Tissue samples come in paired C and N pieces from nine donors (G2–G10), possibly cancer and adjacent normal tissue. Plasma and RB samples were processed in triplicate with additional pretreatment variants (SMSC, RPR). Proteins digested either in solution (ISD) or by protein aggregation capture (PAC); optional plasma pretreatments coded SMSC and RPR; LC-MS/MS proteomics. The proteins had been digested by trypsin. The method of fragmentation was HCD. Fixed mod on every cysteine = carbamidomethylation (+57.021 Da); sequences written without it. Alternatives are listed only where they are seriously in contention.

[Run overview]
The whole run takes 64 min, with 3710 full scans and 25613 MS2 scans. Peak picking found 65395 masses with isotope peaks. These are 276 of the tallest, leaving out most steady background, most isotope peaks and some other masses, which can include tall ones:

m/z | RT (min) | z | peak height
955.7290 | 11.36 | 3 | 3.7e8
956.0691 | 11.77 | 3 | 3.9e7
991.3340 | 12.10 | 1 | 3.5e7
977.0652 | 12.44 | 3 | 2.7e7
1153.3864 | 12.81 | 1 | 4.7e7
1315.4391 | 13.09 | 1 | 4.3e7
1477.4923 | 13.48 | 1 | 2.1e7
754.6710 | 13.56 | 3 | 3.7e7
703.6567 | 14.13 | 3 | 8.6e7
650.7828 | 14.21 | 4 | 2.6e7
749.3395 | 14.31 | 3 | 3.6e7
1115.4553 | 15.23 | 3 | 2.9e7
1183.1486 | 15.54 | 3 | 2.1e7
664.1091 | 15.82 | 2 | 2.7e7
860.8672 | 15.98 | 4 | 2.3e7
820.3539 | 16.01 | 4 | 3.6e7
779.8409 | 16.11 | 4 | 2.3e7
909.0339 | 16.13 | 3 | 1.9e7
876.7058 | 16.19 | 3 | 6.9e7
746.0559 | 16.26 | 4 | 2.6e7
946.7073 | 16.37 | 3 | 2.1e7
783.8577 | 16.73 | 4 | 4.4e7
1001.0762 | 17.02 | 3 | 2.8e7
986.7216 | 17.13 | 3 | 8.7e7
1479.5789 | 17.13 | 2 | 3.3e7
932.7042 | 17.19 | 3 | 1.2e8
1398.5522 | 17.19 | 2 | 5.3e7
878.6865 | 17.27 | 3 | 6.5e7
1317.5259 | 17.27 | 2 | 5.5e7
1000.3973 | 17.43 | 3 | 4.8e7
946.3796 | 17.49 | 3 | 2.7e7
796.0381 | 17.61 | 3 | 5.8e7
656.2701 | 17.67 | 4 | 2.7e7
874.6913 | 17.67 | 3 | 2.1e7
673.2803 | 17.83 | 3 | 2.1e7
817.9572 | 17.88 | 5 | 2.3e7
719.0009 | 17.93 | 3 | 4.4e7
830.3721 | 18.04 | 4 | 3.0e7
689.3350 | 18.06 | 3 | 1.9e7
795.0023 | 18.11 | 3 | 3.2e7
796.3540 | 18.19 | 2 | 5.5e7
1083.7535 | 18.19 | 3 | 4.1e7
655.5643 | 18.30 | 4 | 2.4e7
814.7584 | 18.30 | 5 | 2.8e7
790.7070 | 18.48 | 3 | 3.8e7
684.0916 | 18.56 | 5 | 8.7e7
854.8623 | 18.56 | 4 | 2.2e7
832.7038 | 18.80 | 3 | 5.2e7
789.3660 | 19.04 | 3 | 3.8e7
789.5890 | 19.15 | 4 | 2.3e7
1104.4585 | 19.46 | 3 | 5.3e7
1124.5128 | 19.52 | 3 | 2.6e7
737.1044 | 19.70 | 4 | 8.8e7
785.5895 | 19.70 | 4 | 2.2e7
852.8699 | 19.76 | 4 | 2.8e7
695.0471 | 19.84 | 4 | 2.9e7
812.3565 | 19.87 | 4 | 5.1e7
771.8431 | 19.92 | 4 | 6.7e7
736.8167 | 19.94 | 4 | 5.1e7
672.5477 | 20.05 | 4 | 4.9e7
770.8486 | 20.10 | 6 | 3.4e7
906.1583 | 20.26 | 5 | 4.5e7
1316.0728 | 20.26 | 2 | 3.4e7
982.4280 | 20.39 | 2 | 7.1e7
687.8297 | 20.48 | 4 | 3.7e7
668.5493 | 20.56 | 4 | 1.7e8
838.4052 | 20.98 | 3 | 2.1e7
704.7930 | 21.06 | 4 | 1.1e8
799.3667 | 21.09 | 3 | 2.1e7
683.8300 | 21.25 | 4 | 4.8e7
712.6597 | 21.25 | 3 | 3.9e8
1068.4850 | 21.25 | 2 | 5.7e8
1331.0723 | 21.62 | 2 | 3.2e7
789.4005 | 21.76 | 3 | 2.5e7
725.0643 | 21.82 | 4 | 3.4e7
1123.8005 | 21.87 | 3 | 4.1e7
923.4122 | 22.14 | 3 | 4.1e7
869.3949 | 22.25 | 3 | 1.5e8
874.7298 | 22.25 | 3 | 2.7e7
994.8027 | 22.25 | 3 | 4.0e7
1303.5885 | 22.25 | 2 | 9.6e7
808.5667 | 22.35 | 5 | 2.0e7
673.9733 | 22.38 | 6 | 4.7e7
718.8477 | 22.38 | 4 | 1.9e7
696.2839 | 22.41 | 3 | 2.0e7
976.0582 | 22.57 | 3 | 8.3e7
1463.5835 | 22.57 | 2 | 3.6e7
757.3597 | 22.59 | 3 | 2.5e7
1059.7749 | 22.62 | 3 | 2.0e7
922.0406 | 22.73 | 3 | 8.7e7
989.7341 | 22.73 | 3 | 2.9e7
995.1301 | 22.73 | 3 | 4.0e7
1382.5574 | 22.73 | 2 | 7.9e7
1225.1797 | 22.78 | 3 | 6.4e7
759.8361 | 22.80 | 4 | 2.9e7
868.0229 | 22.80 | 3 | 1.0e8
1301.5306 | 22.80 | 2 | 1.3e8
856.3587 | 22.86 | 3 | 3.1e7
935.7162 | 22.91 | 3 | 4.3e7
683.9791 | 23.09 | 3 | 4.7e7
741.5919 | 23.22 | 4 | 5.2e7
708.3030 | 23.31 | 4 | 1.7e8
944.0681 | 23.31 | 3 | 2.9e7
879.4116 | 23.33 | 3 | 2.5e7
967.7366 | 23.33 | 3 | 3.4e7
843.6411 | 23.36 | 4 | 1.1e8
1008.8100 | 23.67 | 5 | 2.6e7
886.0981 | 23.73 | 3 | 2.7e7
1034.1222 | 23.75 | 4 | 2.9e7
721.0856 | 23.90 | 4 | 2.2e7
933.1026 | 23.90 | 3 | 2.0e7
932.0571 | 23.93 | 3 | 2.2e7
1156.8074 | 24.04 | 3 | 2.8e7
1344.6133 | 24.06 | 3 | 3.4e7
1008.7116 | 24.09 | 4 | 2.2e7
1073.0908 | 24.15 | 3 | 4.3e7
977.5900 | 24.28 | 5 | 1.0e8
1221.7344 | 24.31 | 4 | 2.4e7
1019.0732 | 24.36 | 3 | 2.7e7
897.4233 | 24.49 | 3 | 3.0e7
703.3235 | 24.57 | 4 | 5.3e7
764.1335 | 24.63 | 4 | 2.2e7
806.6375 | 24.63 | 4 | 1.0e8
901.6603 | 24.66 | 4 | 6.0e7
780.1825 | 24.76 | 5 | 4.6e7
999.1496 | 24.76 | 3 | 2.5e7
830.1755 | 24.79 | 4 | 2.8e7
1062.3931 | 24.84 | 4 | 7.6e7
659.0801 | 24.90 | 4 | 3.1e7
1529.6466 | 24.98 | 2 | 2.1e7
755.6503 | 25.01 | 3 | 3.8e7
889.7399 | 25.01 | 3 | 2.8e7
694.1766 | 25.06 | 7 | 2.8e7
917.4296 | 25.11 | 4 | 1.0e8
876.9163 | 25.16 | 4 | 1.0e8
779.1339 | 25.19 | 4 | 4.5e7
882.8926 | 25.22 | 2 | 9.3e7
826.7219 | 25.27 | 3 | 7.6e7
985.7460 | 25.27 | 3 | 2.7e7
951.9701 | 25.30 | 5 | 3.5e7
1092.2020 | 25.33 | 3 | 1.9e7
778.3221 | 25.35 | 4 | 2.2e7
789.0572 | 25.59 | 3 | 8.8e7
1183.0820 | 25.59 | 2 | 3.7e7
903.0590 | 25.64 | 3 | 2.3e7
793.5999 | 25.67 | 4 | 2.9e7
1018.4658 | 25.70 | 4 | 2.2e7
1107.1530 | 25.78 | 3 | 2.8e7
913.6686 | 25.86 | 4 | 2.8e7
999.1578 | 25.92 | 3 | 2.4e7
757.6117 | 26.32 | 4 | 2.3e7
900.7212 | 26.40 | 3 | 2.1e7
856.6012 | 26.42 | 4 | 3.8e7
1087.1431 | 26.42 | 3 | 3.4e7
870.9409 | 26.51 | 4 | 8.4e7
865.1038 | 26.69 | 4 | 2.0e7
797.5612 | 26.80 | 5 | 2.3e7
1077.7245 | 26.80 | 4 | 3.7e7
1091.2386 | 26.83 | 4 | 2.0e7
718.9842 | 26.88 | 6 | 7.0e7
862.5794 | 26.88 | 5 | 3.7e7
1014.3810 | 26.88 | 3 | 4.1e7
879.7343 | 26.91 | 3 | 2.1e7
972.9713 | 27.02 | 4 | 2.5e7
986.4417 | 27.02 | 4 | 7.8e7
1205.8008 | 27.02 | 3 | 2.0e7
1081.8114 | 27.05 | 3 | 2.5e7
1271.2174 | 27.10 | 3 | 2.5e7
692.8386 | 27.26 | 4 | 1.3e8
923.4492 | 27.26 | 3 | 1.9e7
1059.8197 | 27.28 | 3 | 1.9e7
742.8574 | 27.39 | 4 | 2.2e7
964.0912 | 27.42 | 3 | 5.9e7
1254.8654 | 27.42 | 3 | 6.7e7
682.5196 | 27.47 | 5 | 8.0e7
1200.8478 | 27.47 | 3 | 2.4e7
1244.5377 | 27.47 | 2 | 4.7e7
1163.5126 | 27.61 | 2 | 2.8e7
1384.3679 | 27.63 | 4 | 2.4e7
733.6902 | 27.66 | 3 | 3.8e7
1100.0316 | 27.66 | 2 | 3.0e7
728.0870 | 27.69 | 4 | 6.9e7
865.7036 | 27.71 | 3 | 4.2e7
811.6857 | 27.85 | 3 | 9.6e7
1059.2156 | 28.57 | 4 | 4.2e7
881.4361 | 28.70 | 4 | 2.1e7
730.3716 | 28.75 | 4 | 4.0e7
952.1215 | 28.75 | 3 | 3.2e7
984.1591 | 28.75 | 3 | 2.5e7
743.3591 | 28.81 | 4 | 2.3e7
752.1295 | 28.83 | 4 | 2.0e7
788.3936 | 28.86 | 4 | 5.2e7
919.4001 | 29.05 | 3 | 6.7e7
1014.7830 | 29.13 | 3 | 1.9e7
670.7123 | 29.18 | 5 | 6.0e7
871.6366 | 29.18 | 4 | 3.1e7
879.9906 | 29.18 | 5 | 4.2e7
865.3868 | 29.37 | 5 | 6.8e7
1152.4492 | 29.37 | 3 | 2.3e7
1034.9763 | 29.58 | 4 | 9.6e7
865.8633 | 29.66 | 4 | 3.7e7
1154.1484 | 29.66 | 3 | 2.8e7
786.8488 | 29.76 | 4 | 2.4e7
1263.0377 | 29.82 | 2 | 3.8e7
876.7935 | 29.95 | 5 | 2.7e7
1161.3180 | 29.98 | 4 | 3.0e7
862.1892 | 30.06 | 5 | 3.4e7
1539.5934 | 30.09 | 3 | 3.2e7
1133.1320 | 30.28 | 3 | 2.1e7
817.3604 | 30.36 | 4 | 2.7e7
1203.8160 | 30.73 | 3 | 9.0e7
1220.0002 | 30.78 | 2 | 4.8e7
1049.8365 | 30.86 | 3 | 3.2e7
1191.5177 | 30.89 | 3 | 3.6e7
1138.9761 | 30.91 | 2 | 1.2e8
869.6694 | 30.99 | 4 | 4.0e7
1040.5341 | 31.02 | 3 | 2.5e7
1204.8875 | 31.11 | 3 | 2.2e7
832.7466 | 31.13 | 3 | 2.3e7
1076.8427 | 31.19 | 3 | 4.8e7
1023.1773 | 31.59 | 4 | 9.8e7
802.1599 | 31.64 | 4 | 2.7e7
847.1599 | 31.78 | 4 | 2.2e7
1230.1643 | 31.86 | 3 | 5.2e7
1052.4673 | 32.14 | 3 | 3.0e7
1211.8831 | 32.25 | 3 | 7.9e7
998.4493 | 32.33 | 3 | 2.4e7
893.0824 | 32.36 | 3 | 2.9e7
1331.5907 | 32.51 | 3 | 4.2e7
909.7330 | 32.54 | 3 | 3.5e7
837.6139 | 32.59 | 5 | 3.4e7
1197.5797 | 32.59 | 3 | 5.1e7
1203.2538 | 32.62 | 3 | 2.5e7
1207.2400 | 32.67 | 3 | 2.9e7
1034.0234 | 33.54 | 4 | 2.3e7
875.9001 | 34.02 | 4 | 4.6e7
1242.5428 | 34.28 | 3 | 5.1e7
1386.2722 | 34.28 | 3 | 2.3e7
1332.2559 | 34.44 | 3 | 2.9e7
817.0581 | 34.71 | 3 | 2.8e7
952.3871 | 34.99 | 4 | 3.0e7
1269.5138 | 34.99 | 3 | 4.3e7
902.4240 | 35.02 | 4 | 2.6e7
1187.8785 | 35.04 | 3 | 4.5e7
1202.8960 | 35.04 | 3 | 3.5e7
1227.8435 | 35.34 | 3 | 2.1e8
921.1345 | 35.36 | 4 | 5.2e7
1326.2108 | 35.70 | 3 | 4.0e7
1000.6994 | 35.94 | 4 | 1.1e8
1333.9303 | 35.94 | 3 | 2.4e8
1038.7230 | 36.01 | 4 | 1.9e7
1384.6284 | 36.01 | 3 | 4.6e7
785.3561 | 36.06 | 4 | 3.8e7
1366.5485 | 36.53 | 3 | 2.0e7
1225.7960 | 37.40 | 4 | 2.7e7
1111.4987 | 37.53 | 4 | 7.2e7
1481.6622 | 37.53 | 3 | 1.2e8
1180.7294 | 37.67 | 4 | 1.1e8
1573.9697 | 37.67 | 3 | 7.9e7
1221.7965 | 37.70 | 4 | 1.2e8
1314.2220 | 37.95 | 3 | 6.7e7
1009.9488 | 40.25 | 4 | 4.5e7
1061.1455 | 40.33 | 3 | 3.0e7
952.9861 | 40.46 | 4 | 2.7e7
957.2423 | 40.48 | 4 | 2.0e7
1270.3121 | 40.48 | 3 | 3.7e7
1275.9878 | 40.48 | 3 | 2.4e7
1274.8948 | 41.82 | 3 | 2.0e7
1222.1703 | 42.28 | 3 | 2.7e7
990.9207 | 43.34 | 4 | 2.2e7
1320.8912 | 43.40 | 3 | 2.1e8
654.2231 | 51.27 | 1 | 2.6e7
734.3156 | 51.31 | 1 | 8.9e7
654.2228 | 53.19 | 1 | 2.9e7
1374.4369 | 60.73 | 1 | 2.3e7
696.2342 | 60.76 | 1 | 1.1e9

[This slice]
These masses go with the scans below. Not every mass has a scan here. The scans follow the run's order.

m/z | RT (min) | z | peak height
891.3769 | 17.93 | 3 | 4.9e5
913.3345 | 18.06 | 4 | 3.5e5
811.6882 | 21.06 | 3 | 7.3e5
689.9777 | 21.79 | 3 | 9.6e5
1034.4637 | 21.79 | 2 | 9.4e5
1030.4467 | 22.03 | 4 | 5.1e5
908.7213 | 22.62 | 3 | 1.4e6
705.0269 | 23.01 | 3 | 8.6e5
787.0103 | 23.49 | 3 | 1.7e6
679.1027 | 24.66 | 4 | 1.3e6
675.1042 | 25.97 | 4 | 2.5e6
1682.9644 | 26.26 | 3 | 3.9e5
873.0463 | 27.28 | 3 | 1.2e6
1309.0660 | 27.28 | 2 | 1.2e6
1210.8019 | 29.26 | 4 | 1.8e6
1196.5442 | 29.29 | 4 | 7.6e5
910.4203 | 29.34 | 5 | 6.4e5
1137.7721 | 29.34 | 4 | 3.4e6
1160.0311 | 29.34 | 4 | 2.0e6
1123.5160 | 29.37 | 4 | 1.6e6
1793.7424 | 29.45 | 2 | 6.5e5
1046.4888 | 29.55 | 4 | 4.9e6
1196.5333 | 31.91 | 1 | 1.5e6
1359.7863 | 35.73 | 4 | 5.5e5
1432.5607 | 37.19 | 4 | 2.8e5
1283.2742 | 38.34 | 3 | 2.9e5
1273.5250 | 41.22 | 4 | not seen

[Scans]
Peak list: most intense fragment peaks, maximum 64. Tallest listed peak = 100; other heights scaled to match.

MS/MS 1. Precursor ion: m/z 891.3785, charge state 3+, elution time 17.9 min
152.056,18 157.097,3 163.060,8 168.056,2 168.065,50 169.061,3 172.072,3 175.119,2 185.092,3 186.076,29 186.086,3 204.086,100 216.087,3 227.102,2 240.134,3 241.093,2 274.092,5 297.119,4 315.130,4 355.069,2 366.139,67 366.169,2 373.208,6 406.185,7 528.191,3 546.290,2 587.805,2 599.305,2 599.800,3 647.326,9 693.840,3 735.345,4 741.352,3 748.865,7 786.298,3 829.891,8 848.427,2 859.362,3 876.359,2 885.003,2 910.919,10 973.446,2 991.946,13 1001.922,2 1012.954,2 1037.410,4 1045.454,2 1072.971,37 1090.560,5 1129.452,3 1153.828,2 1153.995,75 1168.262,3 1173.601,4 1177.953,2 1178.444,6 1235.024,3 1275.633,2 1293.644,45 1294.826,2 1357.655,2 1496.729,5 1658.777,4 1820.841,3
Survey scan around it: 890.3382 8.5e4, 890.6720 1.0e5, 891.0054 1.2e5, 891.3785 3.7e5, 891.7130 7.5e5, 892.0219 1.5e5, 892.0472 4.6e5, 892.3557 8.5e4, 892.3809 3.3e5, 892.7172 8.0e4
Best hit: KNITLDCAR with an N-glycan of about 1582 Da, composition not settled
Assignment confidence: fairly high, 90%
Annotated peaks:
* 168.065 = oxonium HexNAc-2H2O
* 175.119 = y1+
* 186.076 = oxonium HexNAc-H2O
* 204.086 = oxonium HexNAc
* 366.139 = oxonium HexHexNAc
* 406.185 = y3+
* 528.191 = oxonium Hex2HexNAc
* 647.326 = Y1++
* 735.345 = y6+
* 748.865 = Y2++
* 829.891 = Y3++
* 848.427 = y7+
* 910.919 = Y4++
* 991.946 = Y5++
* 1090.560 = Y0+
* 1293.644 = Y1+
* 1496.729 = Y2+
* 1658.777 = Y3+
* 1820.841 = Y4+

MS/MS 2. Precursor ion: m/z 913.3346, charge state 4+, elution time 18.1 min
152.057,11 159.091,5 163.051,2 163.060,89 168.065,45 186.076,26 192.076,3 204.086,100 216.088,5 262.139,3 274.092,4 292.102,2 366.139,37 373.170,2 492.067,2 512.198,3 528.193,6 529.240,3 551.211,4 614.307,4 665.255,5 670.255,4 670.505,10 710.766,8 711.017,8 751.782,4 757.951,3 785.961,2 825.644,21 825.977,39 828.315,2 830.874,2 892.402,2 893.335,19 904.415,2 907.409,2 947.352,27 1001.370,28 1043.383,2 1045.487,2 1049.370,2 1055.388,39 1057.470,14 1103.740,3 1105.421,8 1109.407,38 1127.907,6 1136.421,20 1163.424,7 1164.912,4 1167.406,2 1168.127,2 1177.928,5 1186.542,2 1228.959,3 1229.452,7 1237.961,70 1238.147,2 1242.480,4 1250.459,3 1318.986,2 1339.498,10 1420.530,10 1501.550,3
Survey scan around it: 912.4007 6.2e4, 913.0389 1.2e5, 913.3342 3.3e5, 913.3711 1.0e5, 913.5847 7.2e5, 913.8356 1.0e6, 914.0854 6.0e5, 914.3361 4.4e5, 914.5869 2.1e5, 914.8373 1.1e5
Best hit: WGQNCSCHHGGYYNCEDK with an N-glycan of about 1378 Da, composition not settled
Assignment confidence: fairly high, 90%
Annotated peaks:
* 159.091 = immonium W
* 168.065 = oxonium HexNAc-2H2O
* 186.076 = oxonium HexNAc-H2O
* 204.086 = oxonium HexNAc
* 262.139 = y2+
* 366.139 = oxonium HexHexNAc
* 373.170 = y3-H2O+
* 528.193 = oxonium Hex2HexNAc
* 551.211 = y4+
* 665.255 = y5+
* 670.255 = Y2++++
* 670.505 = Y2++++ M+1
* 710.766 = Y3++++
* 711.017 = Y3++++ M+1
* 757.951 = Y0+++
* 825.644 = Y1+++
* 825.977 = Y1+++ M+1
* 828.315 = y6+
* 893.335 = Y2+++
* 947.352 = Y3+++
* 1001.370 = Y4+++
* 1043.383 = y17++
* 1055.388 = Y5+++
* 1105.421 = y9+
* 1136.421 = Y0++
* 1167.406 = b9+
* 1237.961 = Y1++
* 1242.480 = y10+
* 1339.498 = Y2++
* 1420.530 = Y3++
* 1501.550 = Y4++

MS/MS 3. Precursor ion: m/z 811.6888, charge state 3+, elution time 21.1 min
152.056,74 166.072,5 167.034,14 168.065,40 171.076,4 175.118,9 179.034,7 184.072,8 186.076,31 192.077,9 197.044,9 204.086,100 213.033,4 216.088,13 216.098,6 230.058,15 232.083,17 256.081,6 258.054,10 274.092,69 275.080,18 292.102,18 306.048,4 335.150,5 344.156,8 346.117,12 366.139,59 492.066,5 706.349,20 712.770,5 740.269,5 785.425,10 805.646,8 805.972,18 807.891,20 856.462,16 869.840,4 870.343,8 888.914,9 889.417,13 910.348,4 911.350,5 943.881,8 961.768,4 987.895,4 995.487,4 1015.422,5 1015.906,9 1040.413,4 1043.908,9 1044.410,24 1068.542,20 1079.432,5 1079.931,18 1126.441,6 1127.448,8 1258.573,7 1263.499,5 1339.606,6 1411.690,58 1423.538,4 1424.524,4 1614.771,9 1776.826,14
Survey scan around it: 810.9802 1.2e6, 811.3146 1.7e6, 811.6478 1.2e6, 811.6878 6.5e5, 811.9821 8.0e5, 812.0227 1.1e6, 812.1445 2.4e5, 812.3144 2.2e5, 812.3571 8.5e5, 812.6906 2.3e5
Best hit: SQQPDAPLGTGANR + O-linked sugar of composition HexNAc2Hex2NeuAc1 (+1021.360 Da) (site open)
Assignment confidence: fairly high, 90%
Annotated peaks:
* 168.065 = oxonium HexNAc-2H2O
* 175.118 = y1+
* 186.076 = oxonium HexNAc-H2O
* 204.086 = oxonium HexNAc
* 216.098 = b2+
* 274.092 = oxonium NeuAc-H2O
* 292.102 = oxonium NeuAc
* 344.156 = b3+
* 366.139 = oxonium HexHexNAc
* 706.349 = Y0++
* 785.425 = y8+
* 807.891 = Y1++
* 856.462 = y9+
* 995.487 = b10+
* 1068.542 = y11+
* 1411.690 = Y0+
* 1614.771 = Y1+

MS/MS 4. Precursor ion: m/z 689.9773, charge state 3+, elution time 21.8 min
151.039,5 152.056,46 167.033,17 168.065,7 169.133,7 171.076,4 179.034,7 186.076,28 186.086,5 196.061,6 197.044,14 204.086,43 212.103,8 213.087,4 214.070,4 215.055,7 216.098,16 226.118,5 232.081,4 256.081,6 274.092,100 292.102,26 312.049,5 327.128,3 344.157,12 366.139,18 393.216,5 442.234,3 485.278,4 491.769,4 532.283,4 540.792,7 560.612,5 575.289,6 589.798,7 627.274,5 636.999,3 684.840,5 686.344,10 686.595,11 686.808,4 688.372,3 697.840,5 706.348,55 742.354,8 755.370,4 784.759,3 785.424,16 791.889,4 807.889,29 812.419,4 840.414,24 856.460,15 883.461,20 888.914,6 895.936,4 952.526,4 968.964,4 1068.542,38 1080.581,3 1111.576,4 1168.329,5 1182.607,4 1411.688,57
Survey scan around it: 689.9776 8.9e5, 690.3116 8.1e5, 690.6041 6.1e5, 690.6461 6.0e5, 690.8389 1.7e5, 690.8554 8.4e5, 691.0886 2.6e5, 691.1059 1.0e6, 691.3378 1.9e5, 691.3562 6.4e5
Best hit: SQQPDAPLGTGANR with O-linked sugar of composition HexNAc1Hex1NeuAc1 (+656.228 Da); the site is not settled
Assignment confidence: fairly high, 90%
Annotated peaks:
* 168.065 = oxonium HexNAc-2H2O
* 186.076 = oxonium HexNAc-H2O
* 186.086 = internal AN
* 204.086 = oxonium HexNAc
* 213.087 = internal PD
* 216.098 = b2+
* 226.118 = internal QP
* 274.092 = oxonium NeuAc-H2O
* 292.102 = oxonium NeuAc
* 327.128 = b3-NH3+
* 344.157 = b3+
* 366.139 = oxonium HexHexNAc
* 393.216 = y8++
* 575.289 = y6+
* 589.798 = y12-H2O++
* 627.274 = b6+
* 688.372 = y7+
* 706.348 = Y0++
* 785.424 = y8+
* 807.889 = Y1++
* 856.460 = y9+
* 1068.542 = y11+
* 1411.688 = Y0+

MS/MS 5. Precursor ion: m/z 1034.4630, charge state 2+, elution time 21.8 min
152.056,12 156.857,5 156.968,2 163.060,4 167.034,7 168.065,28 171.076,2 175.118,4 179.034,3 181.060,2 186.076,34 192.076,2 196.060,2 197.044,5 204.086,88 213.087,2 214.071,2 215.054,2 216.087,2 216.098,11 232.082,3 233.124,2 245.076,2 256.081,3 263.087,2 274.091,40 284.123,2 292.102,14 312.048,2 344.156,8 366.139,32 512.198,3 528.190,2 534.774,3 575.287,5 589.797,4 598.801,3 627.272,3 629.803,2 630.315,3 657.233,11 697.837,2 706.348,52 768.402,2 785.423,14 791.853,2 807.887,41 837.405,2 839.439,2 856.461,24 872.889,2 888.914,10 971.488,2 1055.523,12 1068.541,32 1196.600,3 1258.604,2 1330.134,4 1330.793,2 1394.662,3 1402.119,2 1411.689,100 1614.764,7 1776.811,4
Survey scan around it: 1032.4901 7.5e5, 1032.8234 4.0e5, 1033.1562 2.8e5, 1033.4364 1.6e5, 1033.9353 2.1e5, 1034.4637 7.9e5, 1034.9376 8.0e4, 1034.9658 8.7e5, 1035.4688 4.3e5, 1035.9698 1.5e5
Best hit: SQQPDAPLGTGANR with O-linked sugar of composition HexNAc1Hex1NeuAc1 (+656.228 Da) (unlocalised)
Assignment confidence: fairly high, 90%
Annotated peaks:
* 168.065 = oxonium HexNAc-2H2O
* 175.118 = y1+
* 186.076 = oxonium HexNAc-H2O
* 204.086 = oxonium HexNAc
* 213.087 = internal PD
* 216.098 = b2+
* 274.091 = oxonium NeuAc-H2O
* 284.123 = internal PDA
* 292.102 = oxonium NeuAc
* 344.156 = b3+
* 366.139 = oxonium HexHexNAc
* 534.774 = y11++
* 575.287 = y6+
* 589.797 = y12-H2O++
* 598.801 = y12++
* 627.272 = b6+
* 657.233 = oxonium HexHexNAcNeuAc
* 706.348 = Y0++
* 768.402 = y8-NH3+
* 785.423 = y8+
* 807.887 = Y1++
* 837.405 = b8+
* 839.439 = y9-NH3+
* 856.461 = y9+
* 971.488 = y10+
* 1068.541 = y11+
* 1196.600 = y12+
* 1411.689 = Y0+
* 1614.764 = Y1+

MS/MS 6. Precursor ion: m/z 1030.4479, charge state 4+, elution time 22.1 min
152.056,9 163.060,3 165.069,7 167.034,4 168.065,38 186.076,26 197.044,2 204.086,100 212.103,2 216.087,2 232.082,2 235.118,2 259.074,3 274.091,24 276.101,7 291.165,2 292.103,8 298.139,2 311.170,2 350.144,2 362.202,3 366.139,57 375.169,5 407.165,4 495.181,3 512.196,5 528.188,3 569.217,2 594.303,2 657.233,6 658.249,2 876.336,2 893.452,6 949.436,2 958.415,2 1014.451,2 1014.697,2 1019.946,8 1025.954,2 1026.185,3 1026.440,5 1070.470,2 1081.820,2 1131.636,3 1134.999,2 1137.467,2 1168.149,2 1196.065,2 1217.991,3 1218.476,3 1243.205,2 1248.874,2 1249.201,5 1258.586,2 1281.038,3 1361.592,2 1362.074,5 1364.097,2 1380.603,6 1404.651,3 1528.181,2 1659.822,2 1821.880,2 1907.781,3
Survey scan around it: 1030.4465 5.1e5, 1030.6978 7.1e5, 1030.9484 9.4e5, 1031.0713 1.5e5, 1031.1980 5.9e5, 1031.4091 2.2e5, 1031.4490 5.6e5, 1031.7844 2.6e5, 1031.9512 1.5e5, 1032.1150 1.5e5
Best hit: M[Oxidation]QVDQEEPHVEEQQQQTPAENKAESEEM[Oxidation]ETSQAGSK
Assignment confidence: low, 60%
Annotated peaks:
* 212.103 = b2-CH4SO+
* 259.074 = b2-NH3+
* 276.101 = b2+
* 291.165 = y3+
* 311.170 = b3-CH4SO+
* 362.202 = y4+
* 375.169 = b3+
* 876.336 = b7+
* 1014.451 = precursor-CH4SO++++
* 1014.697 = precursor-CH4SO++++ M+1
* 1019.946 = y19++
* 1025.954 = precursor-H2O++++
* 1026.185 = precursor-NH3++++
* 1026.440 = precursor-NH3++++ M+1
* 1070.470 = y20++
* 1081.820 = y29+++
* 1248.874 = y33+++
* 1249.201 = y33+++ M+1

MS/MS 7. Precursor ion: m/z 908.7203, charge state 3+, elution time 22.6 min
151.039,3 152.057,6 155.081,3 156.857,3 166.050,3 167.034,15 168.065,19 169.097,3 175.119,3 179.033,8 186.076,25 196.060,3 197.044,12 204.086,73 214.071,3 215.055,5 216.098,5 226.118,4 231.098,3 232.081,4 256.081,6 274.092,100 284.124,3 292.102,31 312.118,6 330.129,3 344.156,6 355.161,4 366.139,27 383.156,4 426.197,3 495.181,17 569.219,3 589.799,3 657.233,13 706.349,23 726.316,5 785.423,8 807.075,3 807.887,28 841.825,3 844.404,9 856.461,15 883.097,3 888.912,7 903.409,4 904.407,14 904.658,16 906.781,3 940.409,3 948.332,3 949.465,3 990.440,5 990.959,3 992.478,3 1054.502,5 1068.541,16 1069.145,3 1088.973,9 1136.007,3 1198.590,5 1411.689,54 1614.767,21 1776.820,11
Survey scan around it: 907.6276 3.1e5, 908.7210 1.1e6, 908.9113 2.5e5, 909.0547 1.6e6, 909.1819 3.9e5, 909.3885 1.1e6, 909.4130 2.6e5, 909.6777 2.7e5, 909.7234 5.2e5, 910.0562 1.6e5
Best hit: not identified

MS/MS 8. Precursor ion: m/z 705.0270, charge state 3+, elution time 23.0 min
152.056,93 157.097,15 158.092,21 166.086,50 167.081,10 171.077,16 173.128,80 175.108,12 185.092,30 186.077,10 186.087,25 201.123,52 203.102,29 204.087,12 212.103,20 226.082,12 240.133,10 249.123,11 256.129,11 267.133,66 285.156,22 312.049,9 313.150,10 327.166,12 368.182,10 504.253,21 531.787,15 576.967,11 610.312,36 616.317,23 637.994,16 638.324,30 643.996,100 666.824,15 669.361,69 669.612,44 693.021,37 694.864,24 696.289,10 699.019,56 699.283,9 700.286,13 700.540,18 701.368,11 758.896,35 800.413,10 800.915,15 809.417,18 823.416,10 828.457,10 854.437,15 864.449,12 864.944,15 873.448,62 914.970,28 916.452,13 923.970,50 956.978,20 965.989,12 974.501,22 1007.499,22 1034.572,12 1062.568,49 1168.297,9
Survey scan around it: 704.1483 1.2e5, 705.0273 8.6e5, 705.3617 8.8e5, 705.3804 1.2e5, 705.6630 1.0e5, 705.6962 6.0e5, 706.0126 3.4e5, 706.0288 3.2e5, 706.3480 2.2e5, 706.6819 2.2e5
Best hit: TVATTRPTPHPTGAQTQTTF
Assignment confidence: fairly high, 90%
Annotated peaks:
* 166.086 = y1+
* 173.128 = a2+
* 175.108 = internal TT-CO
* 185.092 = internal TT-H2O
* 201.123 = b2+
* 203.102 = internal TT
* 249.123 = y2-H2O+
* 256.129 = internal PTG
* 267.133 = y2+
* 327.166 = internal PTGA
* 368.182 = y3+
* 531.787 = b10++
* 638.324 = y18+++
* 694.864 = b14++
* 699.019 = precursor-H2O+++
* 758.896 = b15++
* 800.413 = b16-H2O++
* 800.915 = b16-H2O++ M+1
* 809.417 = b16++
* 828.457 = b8+
* 864.449 = b17-H2O++
* 864.944 = b17-H2O++ M+1
* 873.448 = b17++
* 914.970 = b18-H2O++
* 923.970 = b18++
* 956.978 = y18++
* 965.989 = b19-NH3++
* 974.501 = b19++
* 1034.572 = a10+
* 1062.568 = b10+

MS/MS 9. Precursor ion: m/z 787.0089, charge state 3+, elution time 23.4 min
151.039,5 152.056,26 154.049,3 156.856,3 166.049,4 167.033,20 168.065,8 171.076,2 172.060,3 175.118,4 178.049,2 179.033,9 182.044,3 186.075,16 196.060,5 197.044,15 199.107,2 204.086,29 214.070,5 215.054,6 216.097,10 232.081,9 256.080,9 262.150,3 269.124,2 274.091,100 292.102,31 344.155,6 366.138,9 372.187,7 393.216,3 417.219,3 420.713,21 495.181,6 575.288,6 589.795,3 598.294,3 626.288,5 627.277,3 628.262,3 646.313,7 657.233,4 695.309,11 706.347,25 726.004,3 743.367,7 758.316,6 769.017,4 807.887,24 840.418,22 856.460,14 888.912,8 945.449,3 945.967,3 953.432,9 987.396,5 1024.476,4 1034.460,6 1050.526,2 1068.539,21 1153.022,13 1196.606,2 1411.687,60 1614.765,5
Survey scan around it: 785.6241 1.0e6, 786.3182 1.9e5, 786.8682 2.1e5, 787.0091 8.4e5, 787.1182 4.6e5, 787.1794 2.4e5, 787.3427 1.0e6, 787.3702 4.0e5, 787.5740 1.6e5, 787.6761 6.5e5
Best hit: SQQPDAPLGTGANR with O-linked sugar of composition HexNAc1Hex1NeuAc2 (+947.323 Da); the site is not settled
Assignment confidence: fairly high, 90%
Annotated peaks:
* 168.065 = oxonium HexNAc-2H2O
* 175.118 = y1+
* 186.075 = oxonium HexNAc-H2O
* 204.086 = oxonium HexNAc
* 216.097 = b2+
* 274.091 = oxonium NeuAc-H2O
* 292.102 = oxonium NeuAc
* 344.155 = b3+
* 366.138 = oxonium HexHexNAc
* 393.216 = y8++
* 417.219 = y4+
* 575.288 = y6+
* 589.795 = y12-H2O++
* 627.277 = b6+
* 657.233 = oxonium HexHexNAcNeuAc
* 706.347 = Y0++
* 807.887 = Y1++
* 856.460 = y9+
* 1050.526 = y11-H2O+
* 1068.539 = y11+
* 1196.606 = y12+
* 1411.687 = Y0+
* 1614.765 = Y1+

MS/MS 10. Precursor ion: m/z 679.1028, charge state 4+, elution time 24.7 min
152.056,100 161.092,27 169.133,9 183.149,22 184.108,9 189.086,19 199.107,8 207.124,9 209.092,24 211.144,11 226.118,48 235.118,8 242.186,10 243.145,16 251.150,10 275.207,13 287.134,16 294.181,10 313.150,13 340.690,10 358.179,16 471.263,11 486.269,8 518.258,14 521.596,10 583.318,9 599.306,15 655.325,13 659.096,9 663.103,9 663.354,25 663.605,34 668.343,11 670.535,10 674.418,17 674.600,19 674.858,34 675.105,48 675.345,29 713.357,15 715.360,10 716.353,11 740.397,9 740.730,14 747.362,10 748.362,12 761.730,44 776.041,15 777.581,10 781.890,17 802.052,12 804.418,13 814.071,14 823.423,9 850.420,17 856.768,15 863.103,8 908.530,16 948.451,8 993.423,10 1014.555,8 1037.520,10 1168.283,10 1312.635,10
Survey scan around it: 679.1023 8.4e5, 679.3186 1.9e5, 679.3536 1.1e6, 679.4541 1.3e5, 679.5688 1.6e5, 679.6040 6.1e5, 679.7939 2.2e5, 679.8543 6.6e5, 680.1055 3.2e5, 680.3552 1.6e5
Best hit: TSNKPLM[Oxidation]IIHHLDECPHSQALKK
Assignment confidence: high, 99%
Annotated peaks:
* 161.092 = a2+
* 189.086 = b2+
* 275.207 = y2+
* 287.134 = internal SQA
* 358.179 = internal PLM[Oxidation]
* 471.263 = internal PLM[Oxidation]I
* 521.596 = y13+++
* 599.306 = y10++
* 663.103 = precursor-CH4SO++++
* 663.354 = precursor-CH4SO++++ M+1
* 663.605 = precursor-CH4SO++++ M+2
* 674.418 = y6+
* 674.600 = precursor-H2O++++
* 713.357 = y12++
* 761.730 = y19+++
* 776.041 = b20+++
* 781.890 = y13++
* 804.418 = y20+++
* 823.423 = b14++
* 850.420 = y14++
* 908.530 = y8+
* 1014.555 = b9+
* 1312.635 = y11+

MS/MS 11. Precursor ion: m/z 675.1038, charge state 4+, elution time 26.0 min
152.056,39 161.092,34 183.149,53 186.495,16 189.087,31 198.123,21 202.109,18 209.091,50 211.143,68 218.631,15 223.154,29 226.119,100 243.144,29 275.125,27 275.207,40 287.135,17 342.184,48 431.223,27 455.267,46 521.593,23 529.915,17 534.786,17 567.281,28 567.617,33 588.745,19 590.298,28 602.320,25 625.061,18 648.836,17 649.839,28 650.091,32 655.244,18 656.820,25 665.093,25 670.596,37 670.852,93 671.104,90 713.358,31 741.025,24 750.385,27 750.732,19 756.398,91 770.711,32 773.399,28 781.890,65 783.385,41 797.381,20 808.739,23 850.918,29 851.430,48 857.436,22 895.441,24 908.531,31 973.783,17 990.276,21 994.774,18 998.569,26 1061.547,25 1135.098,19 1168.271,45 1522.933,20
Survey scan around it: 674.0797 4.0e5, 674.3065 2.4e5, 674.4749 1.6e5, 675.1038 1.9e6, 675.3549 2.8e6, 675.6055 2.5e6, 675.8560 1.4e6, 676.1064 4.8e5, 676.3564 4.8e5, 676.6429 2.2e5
Compared with scan 10, this peptide measures about 16.00 Da lighter. The peaks in common include that scan's b2+, y2+, y8+, y12++, y13++ and y13+++. Shifted by that mass, divided by the ion's charge: that scan's b9+ to 998.569, b20+++ to 770.711, y19+++ to 756.398.
Best hit: TSNKPLMIIHHLDECPHSQALKK
Assignment confidence: fairly high, 90%
Annotated peaks:
* 161.092 = a2+
* 189.087 = b2+
* 275.207 = y2+
* 287.135 = internal SQA
* 342.184 = internal PLM
* 431.223 = b4+
* 455.267 = internal PLMI
* 521.593 = y13+++
* 534.786 = y9++
* 567.281 = y14+++
* 567.617 = y14+++ M+1
* 590.298 = y10-H2O++
* 649.839 = y22++++
* 650.091 = y22++++ M+1
* 656.820 = y11++
* 670.596 = precursor-H2O++++
* 670.852 = precursor-NH3++++
* 671.104 = precursor-NH3++++ M+1
* 713.358 = y12++
* 756.398 = y19+++
* 770.711 = b20+++
* 781.890 = y13++
* 895.441 = b15++
* 908.531 = y8+
* 998.569 = b9+

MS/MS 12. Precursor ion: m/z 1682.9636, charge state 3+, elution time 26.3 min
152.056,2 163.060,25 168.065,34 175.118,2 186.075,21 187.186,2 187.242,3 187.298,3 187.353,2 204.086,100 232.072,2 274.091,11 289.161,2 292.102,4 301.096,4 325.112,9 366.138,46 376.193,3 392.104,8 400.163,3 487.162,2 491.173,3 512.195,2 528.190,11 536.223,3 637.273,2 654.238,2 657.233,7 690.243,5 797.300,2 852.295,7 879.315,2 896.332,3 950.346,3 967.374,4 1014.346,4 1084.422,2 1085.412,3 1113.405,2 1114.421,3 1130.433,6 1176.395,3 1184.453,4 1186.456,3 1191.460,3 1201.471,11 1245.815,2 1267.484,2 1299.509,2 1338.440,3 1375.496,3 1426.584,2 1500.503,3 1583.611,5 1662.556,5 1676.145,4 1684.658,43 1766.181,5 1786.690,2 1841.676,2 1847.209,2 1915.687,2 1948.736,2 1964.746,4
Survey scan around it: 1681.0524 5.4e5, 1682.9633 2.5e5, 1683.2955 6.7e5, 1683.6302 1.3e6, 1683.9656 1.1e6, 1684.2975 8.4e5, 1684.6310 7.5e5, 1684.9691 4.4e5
Best hit: unknown

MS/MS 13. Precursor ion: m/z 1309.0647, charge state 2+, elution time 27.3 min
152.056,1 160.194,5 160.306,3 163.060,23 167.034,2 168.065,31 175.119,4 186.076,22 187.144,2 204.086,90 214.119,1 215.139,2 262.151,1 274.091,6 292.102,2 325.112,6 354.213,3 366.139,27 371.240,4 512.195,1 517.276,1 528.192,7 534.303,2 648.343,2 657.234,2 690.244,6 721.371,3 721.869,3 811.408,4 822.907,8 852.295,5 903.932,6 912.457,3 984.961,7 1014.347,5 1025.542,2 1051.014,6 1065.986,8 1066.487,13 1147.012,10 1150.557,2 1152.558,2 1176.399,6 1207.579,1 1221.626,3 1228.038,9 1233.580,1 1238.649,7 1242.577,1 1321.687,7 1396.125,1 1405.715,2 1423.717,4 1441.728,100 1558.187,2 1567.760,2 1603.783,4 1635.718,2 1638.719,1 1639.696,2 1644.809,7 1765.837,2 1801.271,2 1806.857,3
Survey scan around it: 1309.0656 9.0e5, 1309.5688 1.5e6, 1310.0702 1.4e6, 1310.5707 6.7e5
Best hit: VNITYNYPVR carrying about 1378 Da of N-glycan of unsettled composition
Assignment confidence: fairly high, 90%
Annotated peaks:
* 168.065 = oxonium HexNAc-2H2O
* 175.119 = y1+
* 186.076 = oxonium HexNAc-H2O
* 187.144 = internal IT-CO
* 204.086 = oxonium HexNAc
* 214.119 = b2+
* 215.139 = internal IT
* 354.213 = y3-NH3+
* 366.139 = oxonium HexHexNAc
* 371.240 = y3+
* 517.276 = y4-NH3+
* 528.192 = oxonium Hex2HexNAc
* 534.303 = y4+
* 648.343 = y5+
* 721.371 = Y1++
* 721.869 = Y1++ M+1
* 811.408 = y6+
* 822.907 = Y2++
* 903.932 = Y3++
* 912.457 = y7+
* 984.961 = Y4++
* 1025.542 = y8+
* 1065.986 = Y5++
* 1066.487 = Y5++ M+1
* 1238.649 = Y0+
* 1441.728 = Y1+
* 1644.809 = Y2+
* 1806.857 = Y3+

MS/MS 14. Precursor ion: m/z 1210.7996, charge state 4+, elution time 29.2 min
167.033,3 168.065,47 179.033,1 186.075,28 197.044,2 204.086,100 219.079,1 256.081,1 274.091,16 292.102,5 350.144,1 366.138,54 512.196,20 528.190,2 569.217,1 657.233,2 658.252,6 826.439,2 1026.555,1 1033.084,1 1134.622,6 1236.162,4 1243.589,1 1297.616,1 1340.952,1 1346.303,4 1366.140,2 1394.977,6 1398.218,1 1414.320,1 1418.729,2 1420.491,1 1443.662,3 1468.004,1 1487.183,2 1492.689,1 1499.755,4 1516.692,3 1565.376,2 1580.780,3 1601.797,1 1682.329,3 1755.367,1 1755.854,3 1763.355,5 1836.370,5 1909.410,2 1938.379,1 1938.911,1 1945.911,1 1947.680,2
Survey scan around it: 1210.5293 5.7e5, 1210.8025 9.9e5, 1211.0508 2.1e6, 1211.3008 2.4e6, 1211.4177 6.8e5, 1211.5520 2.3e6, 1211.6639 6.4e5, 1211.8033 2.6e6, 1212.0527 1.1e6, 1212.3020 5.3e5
Best hit: no confident match

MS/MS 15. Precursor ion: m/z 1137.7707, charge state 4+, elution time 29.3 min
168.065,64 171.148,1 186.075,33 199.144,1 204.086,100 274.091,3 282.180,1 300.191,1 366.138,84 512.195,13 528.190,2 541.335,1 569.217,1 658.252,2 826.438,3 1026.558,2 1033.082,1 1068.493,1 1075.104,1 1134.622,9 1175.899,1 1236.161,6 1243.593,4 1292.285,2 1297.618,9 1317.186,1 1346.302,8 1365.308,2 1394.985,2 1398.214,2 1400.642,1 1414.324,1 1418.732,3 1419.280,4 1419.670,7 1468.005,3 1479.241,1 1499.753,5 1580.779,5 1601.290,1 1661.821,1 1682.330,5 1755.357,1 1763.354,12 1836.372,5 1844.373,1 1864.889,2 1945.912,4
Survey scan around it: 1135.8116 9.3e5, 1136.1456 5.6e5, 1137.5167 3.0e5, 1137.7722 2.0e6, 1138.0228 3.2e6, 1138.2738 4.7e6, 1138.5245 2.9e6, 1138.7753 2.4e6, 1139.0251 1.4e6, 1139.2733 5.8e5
Best hit: VVTVAALGTNISIHKDEIGK, glycosylated (about 2483 Da of glycan, composition uncertain)
Assignment confidence: fairly high, 90%
Annotated peaks:
* 168.065 = oxonium HexNAc-2H2O
* 171.148 = a2+
* 186.075 = oxonium HexNAc-H2O
* 199.144 = b2+
* 204.086 = oxonium HexNAc
* 282.180 = b3-H2O+
* 300.191 = b3+
* 366.138 = oxonium HexHexNAc
* 512.195 = oxonium HexHexNAcFuc
* 528.190 = oxonium Hex2HexNAc
* 541.335 = b6+
* 826.438 = y7+
* 1026.558 = y9+
* 1033.082 = Y0++
* 1134.622 = Y1++
* 1236.161 = Y2++
* 1317.186 = Y3++
* 1398.214 = Y4++
* 1479.241 = Y5++

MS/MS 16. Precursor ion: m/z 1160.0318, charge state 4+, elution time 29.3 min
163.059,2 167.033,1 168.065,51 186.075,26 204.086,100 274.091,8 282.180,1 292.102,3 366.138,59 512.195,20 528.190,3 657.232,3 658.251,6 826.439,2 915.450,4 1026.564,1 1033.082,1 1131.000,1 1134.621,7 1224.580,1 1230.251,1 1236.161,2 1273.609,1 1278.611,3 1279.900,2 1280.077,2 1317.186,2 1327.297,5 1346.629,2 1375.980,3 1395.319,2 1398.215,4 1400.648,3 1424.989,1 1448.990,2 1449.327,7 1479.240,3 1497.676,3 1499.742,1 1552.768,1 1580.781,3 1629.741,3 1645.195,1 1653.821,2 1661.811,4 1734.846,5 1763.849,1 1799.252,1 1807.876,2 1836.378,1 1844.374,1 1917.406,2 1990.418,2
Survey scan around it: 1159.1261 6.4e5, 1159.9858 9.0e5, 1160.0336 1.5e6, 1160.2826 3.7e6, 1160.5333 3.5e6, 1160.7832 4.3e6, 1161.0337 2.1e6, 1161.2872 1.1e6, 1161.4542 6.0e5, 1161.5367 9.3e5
Best hit: no reliable match

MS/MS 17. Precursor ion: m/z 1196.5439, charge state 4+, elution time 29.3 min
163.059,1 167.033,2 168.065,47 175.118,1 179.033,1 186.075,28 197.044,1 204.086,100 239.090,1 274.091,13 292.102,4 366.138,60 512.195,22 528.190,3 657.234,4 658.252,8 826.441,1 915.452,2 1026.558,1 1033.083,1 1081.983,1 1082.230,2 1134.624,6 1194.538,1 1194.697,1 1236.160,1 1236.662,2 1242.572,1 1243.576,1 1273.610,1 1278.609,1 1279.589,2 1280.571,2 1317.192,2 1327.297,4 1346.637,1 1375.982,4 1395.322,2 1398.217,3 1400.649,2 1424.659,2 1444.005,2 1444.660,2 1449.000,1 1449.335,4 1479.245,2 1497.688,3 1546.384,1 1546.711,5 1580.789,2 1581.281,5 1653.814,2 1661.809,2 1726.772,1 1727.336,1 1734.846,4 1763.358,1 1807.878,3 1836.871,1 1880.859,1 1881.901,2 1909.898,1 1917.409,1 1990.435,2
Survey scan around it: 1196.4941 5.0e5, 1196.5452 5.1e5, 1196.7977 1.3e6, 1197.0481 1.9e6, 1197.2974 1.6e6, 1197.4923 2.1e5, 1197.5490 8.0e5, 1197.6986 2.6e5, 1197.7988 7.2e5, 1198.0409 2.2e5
Best hit: unknown

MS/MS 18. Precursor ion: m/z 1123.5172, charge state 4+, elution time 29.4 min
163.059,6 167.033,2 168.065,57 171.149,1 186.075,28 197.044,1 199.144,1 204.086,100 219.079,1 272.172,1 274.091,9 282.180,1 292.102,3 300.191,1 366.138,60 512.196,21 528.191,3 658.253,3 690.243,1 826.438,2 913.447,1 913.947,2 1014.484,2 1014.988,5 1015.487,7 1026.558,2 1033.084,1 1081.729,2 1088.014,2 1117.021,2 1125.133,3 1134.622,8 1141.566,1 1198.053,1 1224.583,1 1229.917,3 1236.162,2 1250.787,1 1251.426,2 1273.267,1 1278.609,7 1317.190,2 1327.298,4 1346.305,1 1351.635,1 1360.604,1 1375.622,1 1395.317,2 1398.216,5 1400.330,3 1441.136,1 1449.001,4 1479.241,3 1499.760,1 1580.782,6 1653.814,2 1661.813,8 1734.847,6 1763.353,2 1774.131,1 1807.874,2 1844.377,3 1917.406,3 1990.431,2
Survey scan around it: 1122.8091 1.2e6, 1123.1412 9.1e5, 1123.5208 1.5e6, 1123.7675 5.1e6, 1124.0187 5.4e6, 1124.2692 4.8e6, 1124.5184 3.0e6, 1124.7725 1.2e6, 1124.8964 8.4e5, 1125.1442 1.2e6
Best hit: VVTVAALGTN[Glycan:HexNAc5Hex6Fuc1NeuAc1]ISIHKDEIGK isolated at M+1
Assignment confidence: fairly high, 90%
Annotated peaks:
* 168.065 = oxonium HexNAc-2H2O
* 171.149 = a2+
* 186.075 = oxonium HexNAc-H2O
* 199.144 = b2+
* 204.086 = oxonium HexNAc
* 274.091 = oxonium NeuAc-H2O
* 282.180 = b3-H2O+
* 292.102 = oxonium NeuAc
* 300.191 = b3+
* 366.138 = oxonium HexHexNAc
* 512.196 = oxonium HexHexNAcFuc
* 528.191 = oxonium Hex2HexNAc
* 826.438 = y7+
* 1026.558 = y9+
* 1033.084 = Y0++
* 1134.622 = Y1++
* 1236.162 = Y2++
* 1317.190 = Y3++
* 1398.216 = Y4++
* 1479.241 = Y5++

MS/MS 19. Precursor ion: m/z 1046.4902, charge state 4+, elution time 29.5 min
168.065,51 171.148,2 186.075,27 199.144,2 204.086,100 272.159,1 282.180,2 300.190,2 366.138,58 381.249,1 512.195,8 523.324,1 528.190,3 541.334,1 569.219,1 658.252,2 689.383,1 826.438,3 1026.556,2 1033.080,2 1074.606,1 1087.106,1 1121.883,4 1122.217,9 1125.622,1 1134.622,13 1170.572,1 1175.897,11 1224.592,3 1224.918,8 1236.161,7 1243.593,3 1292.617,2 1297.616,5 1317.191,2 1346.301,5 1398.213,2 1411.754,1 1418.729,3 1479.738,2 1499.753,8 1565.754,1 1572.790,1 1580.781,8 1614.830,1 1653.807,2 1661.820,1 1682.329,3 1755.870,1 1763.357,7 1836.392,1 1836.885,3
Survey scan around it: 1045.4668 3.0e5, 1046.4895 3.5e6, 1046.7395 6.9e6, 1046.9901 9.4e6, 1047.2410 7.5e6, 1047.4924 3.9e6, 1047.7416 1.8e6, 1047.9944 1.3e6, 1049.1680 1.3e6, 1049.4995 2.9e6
Best hit: VVTVAALGTNISIHKDEIGK, glycosylated (about 2118 Da of glycan, composition uncertain)
Assignment confidence: fairly high, 90%
Annotated peaks:
* 168.065 = oxonium HexNAc-2H2O
* 171.148 = a2+
* 186.075 = oxonium HexNAc-H2O
* 199.144 = b2+
* 204.086 = oxonium HexNAc
* 272.159 = internal TVA
* 282.180 = b3-H2O+
* 300.190 = b3+
* 366.138 = oxonium HexHexNAc
* 381.249 = b4-H2O+
* 512.195 = oxonium HexHexNAcFuc
* 523.324 = b6-H2O+
* 528.190 = oxonium Hex2HexNAc
* 541.334 = b6+
* 689.383 = y6+
* 826.438 = y7+
* 1026.556 = y9+
* 1033.080 = Y0++
* 1134.622 = Y1++
* 1236.161 = Y2++
* 1317.191 = Y3++
* 1398.213 = Y4++
* 1411.754 = y13+

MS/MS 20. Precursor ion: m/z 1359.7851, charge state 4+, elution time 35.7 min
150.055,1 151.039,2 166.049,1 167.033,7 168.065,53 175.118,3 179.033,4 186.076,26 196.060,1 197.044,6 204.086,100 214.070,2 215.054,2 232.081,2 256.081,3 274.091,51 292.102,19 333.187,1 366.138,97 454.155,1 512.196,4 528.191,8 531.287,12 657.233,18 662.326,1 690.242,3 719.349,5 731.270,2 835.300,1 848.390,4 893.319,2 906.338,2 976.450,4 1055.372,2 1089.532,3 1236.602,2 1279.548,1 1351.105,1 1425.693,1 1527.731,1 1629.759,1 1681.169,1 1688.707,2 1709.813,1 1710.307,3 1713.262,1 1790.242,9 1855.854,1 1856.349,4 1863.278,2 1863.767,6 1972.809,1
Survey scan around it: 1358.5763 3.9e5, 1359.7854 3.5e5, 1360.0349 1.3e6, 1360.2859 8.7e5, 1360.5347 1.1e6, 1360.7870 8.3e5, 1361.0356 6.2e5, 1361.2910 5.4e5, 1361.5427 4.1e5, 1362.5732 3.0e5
Best hit: SCGECIQAGPNCGWCTN[Glycan:HexNAc4Hex5Fuc1NeuAc1]STFLQEGMPTSAR
Assignment confidence: fairly high, 90%
Annotated peaks:
* 168.065 = oxonium HexNAc-2H2O
* 175.118 = y1+
* 186.076 = oxonium HexNAc-H2O
* 204.086 = oxonium HexNAc
* 274.091 = oxonium NeuAc-H2O
* 292.102 = oxonium NeuAc
* 333.187 = y3+
* 366.138 = oxonium HexHexNAc
* 512.196 = oxonium HexHexNAcFuc
* 528.191 = oxonium Hex2HexNAc
* 531.287 = y5+
* 657.233 = oxonium HexHexNAcNeuAc
* 662.326 = y6+
* 719.349 = y7+
* 835.300 = b7+
* 848.390 = y8+
* 906.338 = b8+
* 976.450 = y9+
* 1089.532 = y10+
* 1236.602 = y11+
* 1688.707 = Y0++
* 1790.242 = Y1++
* 1972.809 = Y3++

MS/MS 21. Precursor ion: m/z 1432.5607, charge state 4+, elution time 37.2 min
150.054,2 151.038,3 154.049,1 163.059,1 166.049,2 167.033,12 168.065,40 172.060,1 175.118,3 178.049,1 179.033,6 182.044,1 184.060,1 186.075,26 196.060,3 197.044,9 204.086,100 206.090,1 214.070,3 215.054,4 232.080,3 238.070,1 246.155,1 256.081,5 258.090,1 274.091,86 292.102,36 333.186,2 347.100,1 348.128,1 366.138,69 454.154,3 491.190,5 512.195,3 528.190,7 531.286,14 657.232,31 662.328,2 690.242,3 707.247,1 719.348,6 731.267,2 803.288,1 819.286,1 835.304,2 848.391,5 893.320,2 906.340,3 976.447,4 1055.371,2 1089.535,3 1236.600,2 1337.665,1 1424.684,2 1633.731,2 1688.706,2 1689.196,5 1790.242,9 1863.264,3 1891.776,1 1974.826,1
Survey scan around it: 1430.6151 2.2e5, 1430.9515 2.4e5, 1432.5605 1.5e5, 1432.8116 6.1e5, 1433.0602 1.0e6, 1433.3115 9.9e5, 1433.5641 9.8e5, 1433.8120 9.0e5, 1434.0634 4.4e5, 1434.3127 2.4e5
Best hit: SCGECIQAGPNCGWCTN[Glycan:HexNAc4Hex5Fuc1NeuAc2]STFLQEGMPTSAR
Assignment confidence: fairly high, 90%
Annotated peaks:
* 168.065 = oxonium HexNAc-2H2O
* 175.118 = y1+
* 186.075 = oxonium HexNAc-H2O
* 204.086 = oxonium HexNAc
* 246.155 = y2+
* 274.091 = oxonium NeuAc-H2O
* 292.102 = oxonium NeuAc
* 333.186 = y3+
* 347.100 = internal CGE
* 366.138 = oxonium HexHexNAc
* 512.195 = oxonium HexHexNAcFuc
* 528.190 = oxonium Hex2HexNAc
* 531.286 = y5+
* 657.232 = oxonium HexHexNAcNeuAc
* 662.328 = y6+
* 707.247 = b6+
* 719.348 = y7+
* 835.304 = b7+
* 848.391 = y8+
* 906.340 = b8+
* 976.447 = y9+
* 1089.535 = y10+
* 1236.600 = y11+
* 1424.684 = y13+
* 1688.706 = Y0++
* 1689.196 = Y0++ M+1
* 1790.242 = Y1++
* 1863.264 = Y1+Fuc++
* 1891.776 = Y2++

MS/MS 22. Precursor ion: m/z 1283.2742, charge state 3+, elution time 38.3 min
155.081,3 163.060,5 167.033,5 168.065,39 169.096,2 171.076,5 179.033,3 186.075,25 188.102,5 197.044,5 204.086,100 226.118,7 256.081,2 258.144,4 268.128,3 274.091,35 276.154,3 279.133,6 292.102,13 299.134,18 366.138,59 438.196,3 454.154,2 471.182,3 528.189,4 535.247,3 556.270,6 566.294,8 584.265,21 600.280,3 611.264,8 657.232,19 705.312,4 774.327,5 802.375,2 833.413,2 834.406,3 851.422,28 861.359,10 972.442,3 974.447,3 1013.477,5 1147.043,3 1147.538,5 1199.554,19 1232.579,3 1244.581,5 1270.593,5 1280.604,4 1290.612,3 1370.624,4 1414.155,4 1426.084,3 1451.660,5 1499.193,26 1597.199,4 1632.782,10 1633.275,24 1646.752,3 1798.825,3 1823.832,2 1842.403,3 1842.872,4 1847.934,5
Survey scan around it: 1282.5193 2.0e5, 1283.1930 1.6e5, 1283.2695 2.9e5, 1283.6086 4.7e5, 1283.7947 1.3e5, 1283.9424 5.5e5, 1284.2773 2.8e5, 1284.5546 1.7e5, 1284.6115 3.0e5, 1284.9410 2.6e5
Best hit: DGIP[Oxidation]GQPGLP[Oxidation]GPP[Oxidation]GP[Oxidation]PGP[Oxidation]PGP[Oxidation]PGLGGNFAPQLSYGYDEK
Assignment confidence: very low, 5%
Also possible: DGIP[Oxidation]GQPGLP[Oxidation]GP[Oxidation]PGPP[Oxidation]GP[Oxidation]PGP[Oxidation]PGLGGNFAPQLSYGYDEK (very low, 5%); DGIP[Oxidation]GQPGLP[Oxidation]GP[Oxidation]PGP[Oxidation]PGPP[Oxidation]GP[Oxidation]PGLGGNFAPQLSYGYDEK (very low, 5%); DGIP[Oxidation]GQPGLP[Oxidation]GP[Oxidation]PGP[Oxidation]PGP[Oxidation]PGPP[Oxidation]GLGGNFAPQLSYGYDEK (very low, 5%)
Annotated peaks, assuming the first:
* 258.144 = a3+
* 268.128 = b3-H2O+
* 276.154 = y2+
* 299.134 = internal P[Oxidation]GQ
* 438.196 = b5-H2O+
* 471.182 = internal SYGY
* 535.247 = internal PP[Oxidation]GP[Oxidation]PG
* 556.270 = a6+
* 566.294 = internal P[Oxidation]GQPGL
* 584.265 = b6+
* 600.280 = y10++
* 611.264 = y5+
* 774.327 = y6+
* 833.413 = b9-H2O+
* 851.422 = b9+
* 861.359 = y7+
* 974.447 = y8+
* 1013.477 = y19++
* 1147.043 = y22++
* 1147.538 = y22++ M+1
* 1199.554 = y10+
* 1270.593 = y11+
* 1280.604 = y25++
* 1414.155 = y28++
* 1499.193 = y30++
* 1632.782 = y33++
* 1633.275 = y33++ M+1
* 1798.825 = y17-NH3+

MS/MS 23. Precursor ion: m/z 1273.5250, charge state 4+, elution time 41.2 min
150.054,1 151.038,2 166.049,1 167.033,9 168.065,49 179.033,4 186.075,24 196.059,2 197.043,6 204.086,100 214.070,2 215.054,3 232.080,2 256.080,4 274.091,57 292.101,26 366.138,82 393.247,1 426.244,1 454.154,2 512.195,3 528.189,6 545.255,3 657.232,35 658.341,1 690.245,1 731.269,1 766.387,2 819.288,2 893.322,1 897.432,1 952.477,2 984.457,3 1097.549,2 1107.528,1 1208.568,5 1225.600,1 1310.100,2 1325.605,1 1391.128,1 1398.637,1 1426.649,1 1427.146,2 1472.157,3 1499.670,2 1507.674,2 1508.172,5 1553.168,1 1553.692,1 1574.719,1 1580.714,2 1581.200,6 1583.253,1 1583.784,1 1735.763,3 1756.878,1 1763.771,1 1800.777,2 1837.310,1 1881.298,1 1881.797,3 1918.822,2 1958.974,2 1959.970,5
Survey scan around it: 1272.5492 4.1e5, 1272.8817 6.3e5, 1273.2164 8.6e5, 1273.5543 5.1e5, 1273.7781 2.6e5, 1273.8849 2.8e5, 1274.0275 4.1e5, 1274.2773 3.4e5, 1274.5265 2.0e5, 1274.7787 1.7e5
Best hit: TLN[Glycan:HexNAc5Hex7Fuc1NeuAc2]QSSDELQLSMGNAMFVK
Assignment confidence: fairly high, 90%
Annotated peaks:
* 168.065 = oxonium HexNAc-2H2O
* 186.075 = oxonium HexNAc-H2O
* 204.086 = oxonium HexNAc
* 274.091 = oxonium NeuAc-H2O
* 292.101 = oxonium NeuAc
* 366.138 = oxonium HexHexNAc
* 393.247 = y3+
* 512.195 = oxonium HexHexNAcFuc
* 528.189 = oxonium Hex2HexNAc
* 657.232 = oxonium HexHexNAcNeuAc
* 766.387 = y7+
* 897.432 = y8+
* 984.457 = y9+
* 1097.549 = y10+
* 1208.568 = y11-NH3+
* 1225.600 = y11+
* 1310.100 = Y2++
* 1391.128 = Y3++
* 1472.157 = Y4++

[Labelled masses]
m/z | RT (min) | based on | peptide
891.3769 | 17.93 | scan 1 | KNITLDCAR plus an N-glycan near 1582 Da; its composition is open
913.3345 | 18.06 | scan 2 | WGQNCSCHHGGYYNCEDK, glycosylated (about 1378 Da of glycan, composition uncertain)
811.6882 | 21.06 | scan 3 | SQQPDAPLGTGANR + O-linked sugar of composition HexNAc2Hex2NeuAc1 (+1021.360 Da) (site open)
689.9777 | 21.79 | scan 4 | SQQPDAPLGTGANR + O-linked sugar of composition HexNAc1Hex1NeuAc1 (+656.228 Da) (site open)
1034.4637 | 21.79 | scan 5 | SQQPDAPLGTGANR with O-linked sugar of composition HexNAc1Hex1NeuAc1 (+656.228 Da) (unlocalised)
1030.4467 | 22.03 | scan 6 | M[Oxidation]QVDQEEPHVEEQQQQTPAENKAESEEM[Oxidation]ETSQAGSK (uncertain)
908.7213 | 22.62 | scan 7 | unknown
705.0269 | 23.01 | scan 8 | TVATTRPTPHPTGAQTQTTF
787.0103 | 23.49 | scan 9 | SQQPDAPLGTGANR with O-linked sugar of composition HexNAc1Hex1NeuAc2 (+947.323 Da); the site is not settled
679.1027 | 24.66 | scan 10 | TSNKPLM[Oxidation]IIHHLDECPHSQALKK
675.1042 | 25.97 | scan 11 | TSNKPLMIIHHLDECPHSQALKK
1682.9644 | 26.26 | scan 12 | unknown
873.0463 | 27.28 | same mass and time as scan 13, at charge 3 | VNITYNYPVR, glycosylated (about 1378 Da of glycan, composition uncertain)
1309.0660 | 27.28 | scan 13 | VNITYNYPVR carrying about 1378 Da of N-glycan of unsettled composition
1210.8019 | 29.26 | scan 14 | unknown
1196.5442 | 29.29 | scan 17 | unknown
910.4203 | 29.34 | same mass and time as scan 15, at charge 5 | VVTVAALGTNISIHKDEIGK plus an N-glycan near 2483 Da; its composition is open
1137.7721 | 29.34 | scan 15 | VVTVAALGTNISIHKDEIGK carrying about 2483 Da of N-glycan of unsettled composition
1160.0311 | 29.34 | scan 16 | unknown
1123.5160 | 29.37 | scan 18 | VVTVAALGTN[Glycan:HexNAc5Hex6Fuc1NeuAc1]ISIHKDEIGK isolated at M+1
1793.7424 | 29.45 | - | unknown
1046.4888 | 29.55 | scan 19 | VVTVAALGTNISIHKDEIGK, glycosylated (about 2118 Da of glycan, composition uncertain)
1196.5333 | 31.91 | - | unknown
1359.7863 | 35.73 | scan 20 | SCGECIQAGPNCGWCTN[Glycan:HexNAc4Hex5Fuc1NeuAc1]STFLQEGMPTSAR
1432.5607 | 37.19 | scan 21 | SCGECIQAGPNCGWCTN[Glycan:HexNAc4Hex5Fuc1NeuAc2]STFLQEGMPTSAR
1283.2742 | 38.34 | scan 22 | DGIP[Oxidation]GQPGLP[Oxidation]GPP[Oxidation]GP[Oxidation]PGP[Oxidation]PGP[Oxidation]PGLGGNFAPQLSYGYDEK (only a guess)
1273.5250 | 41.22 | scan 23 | TLN[Glycan:HexNAc5Hex7Fuc1NeuAc2]QSSDELQLSMGNAMFVK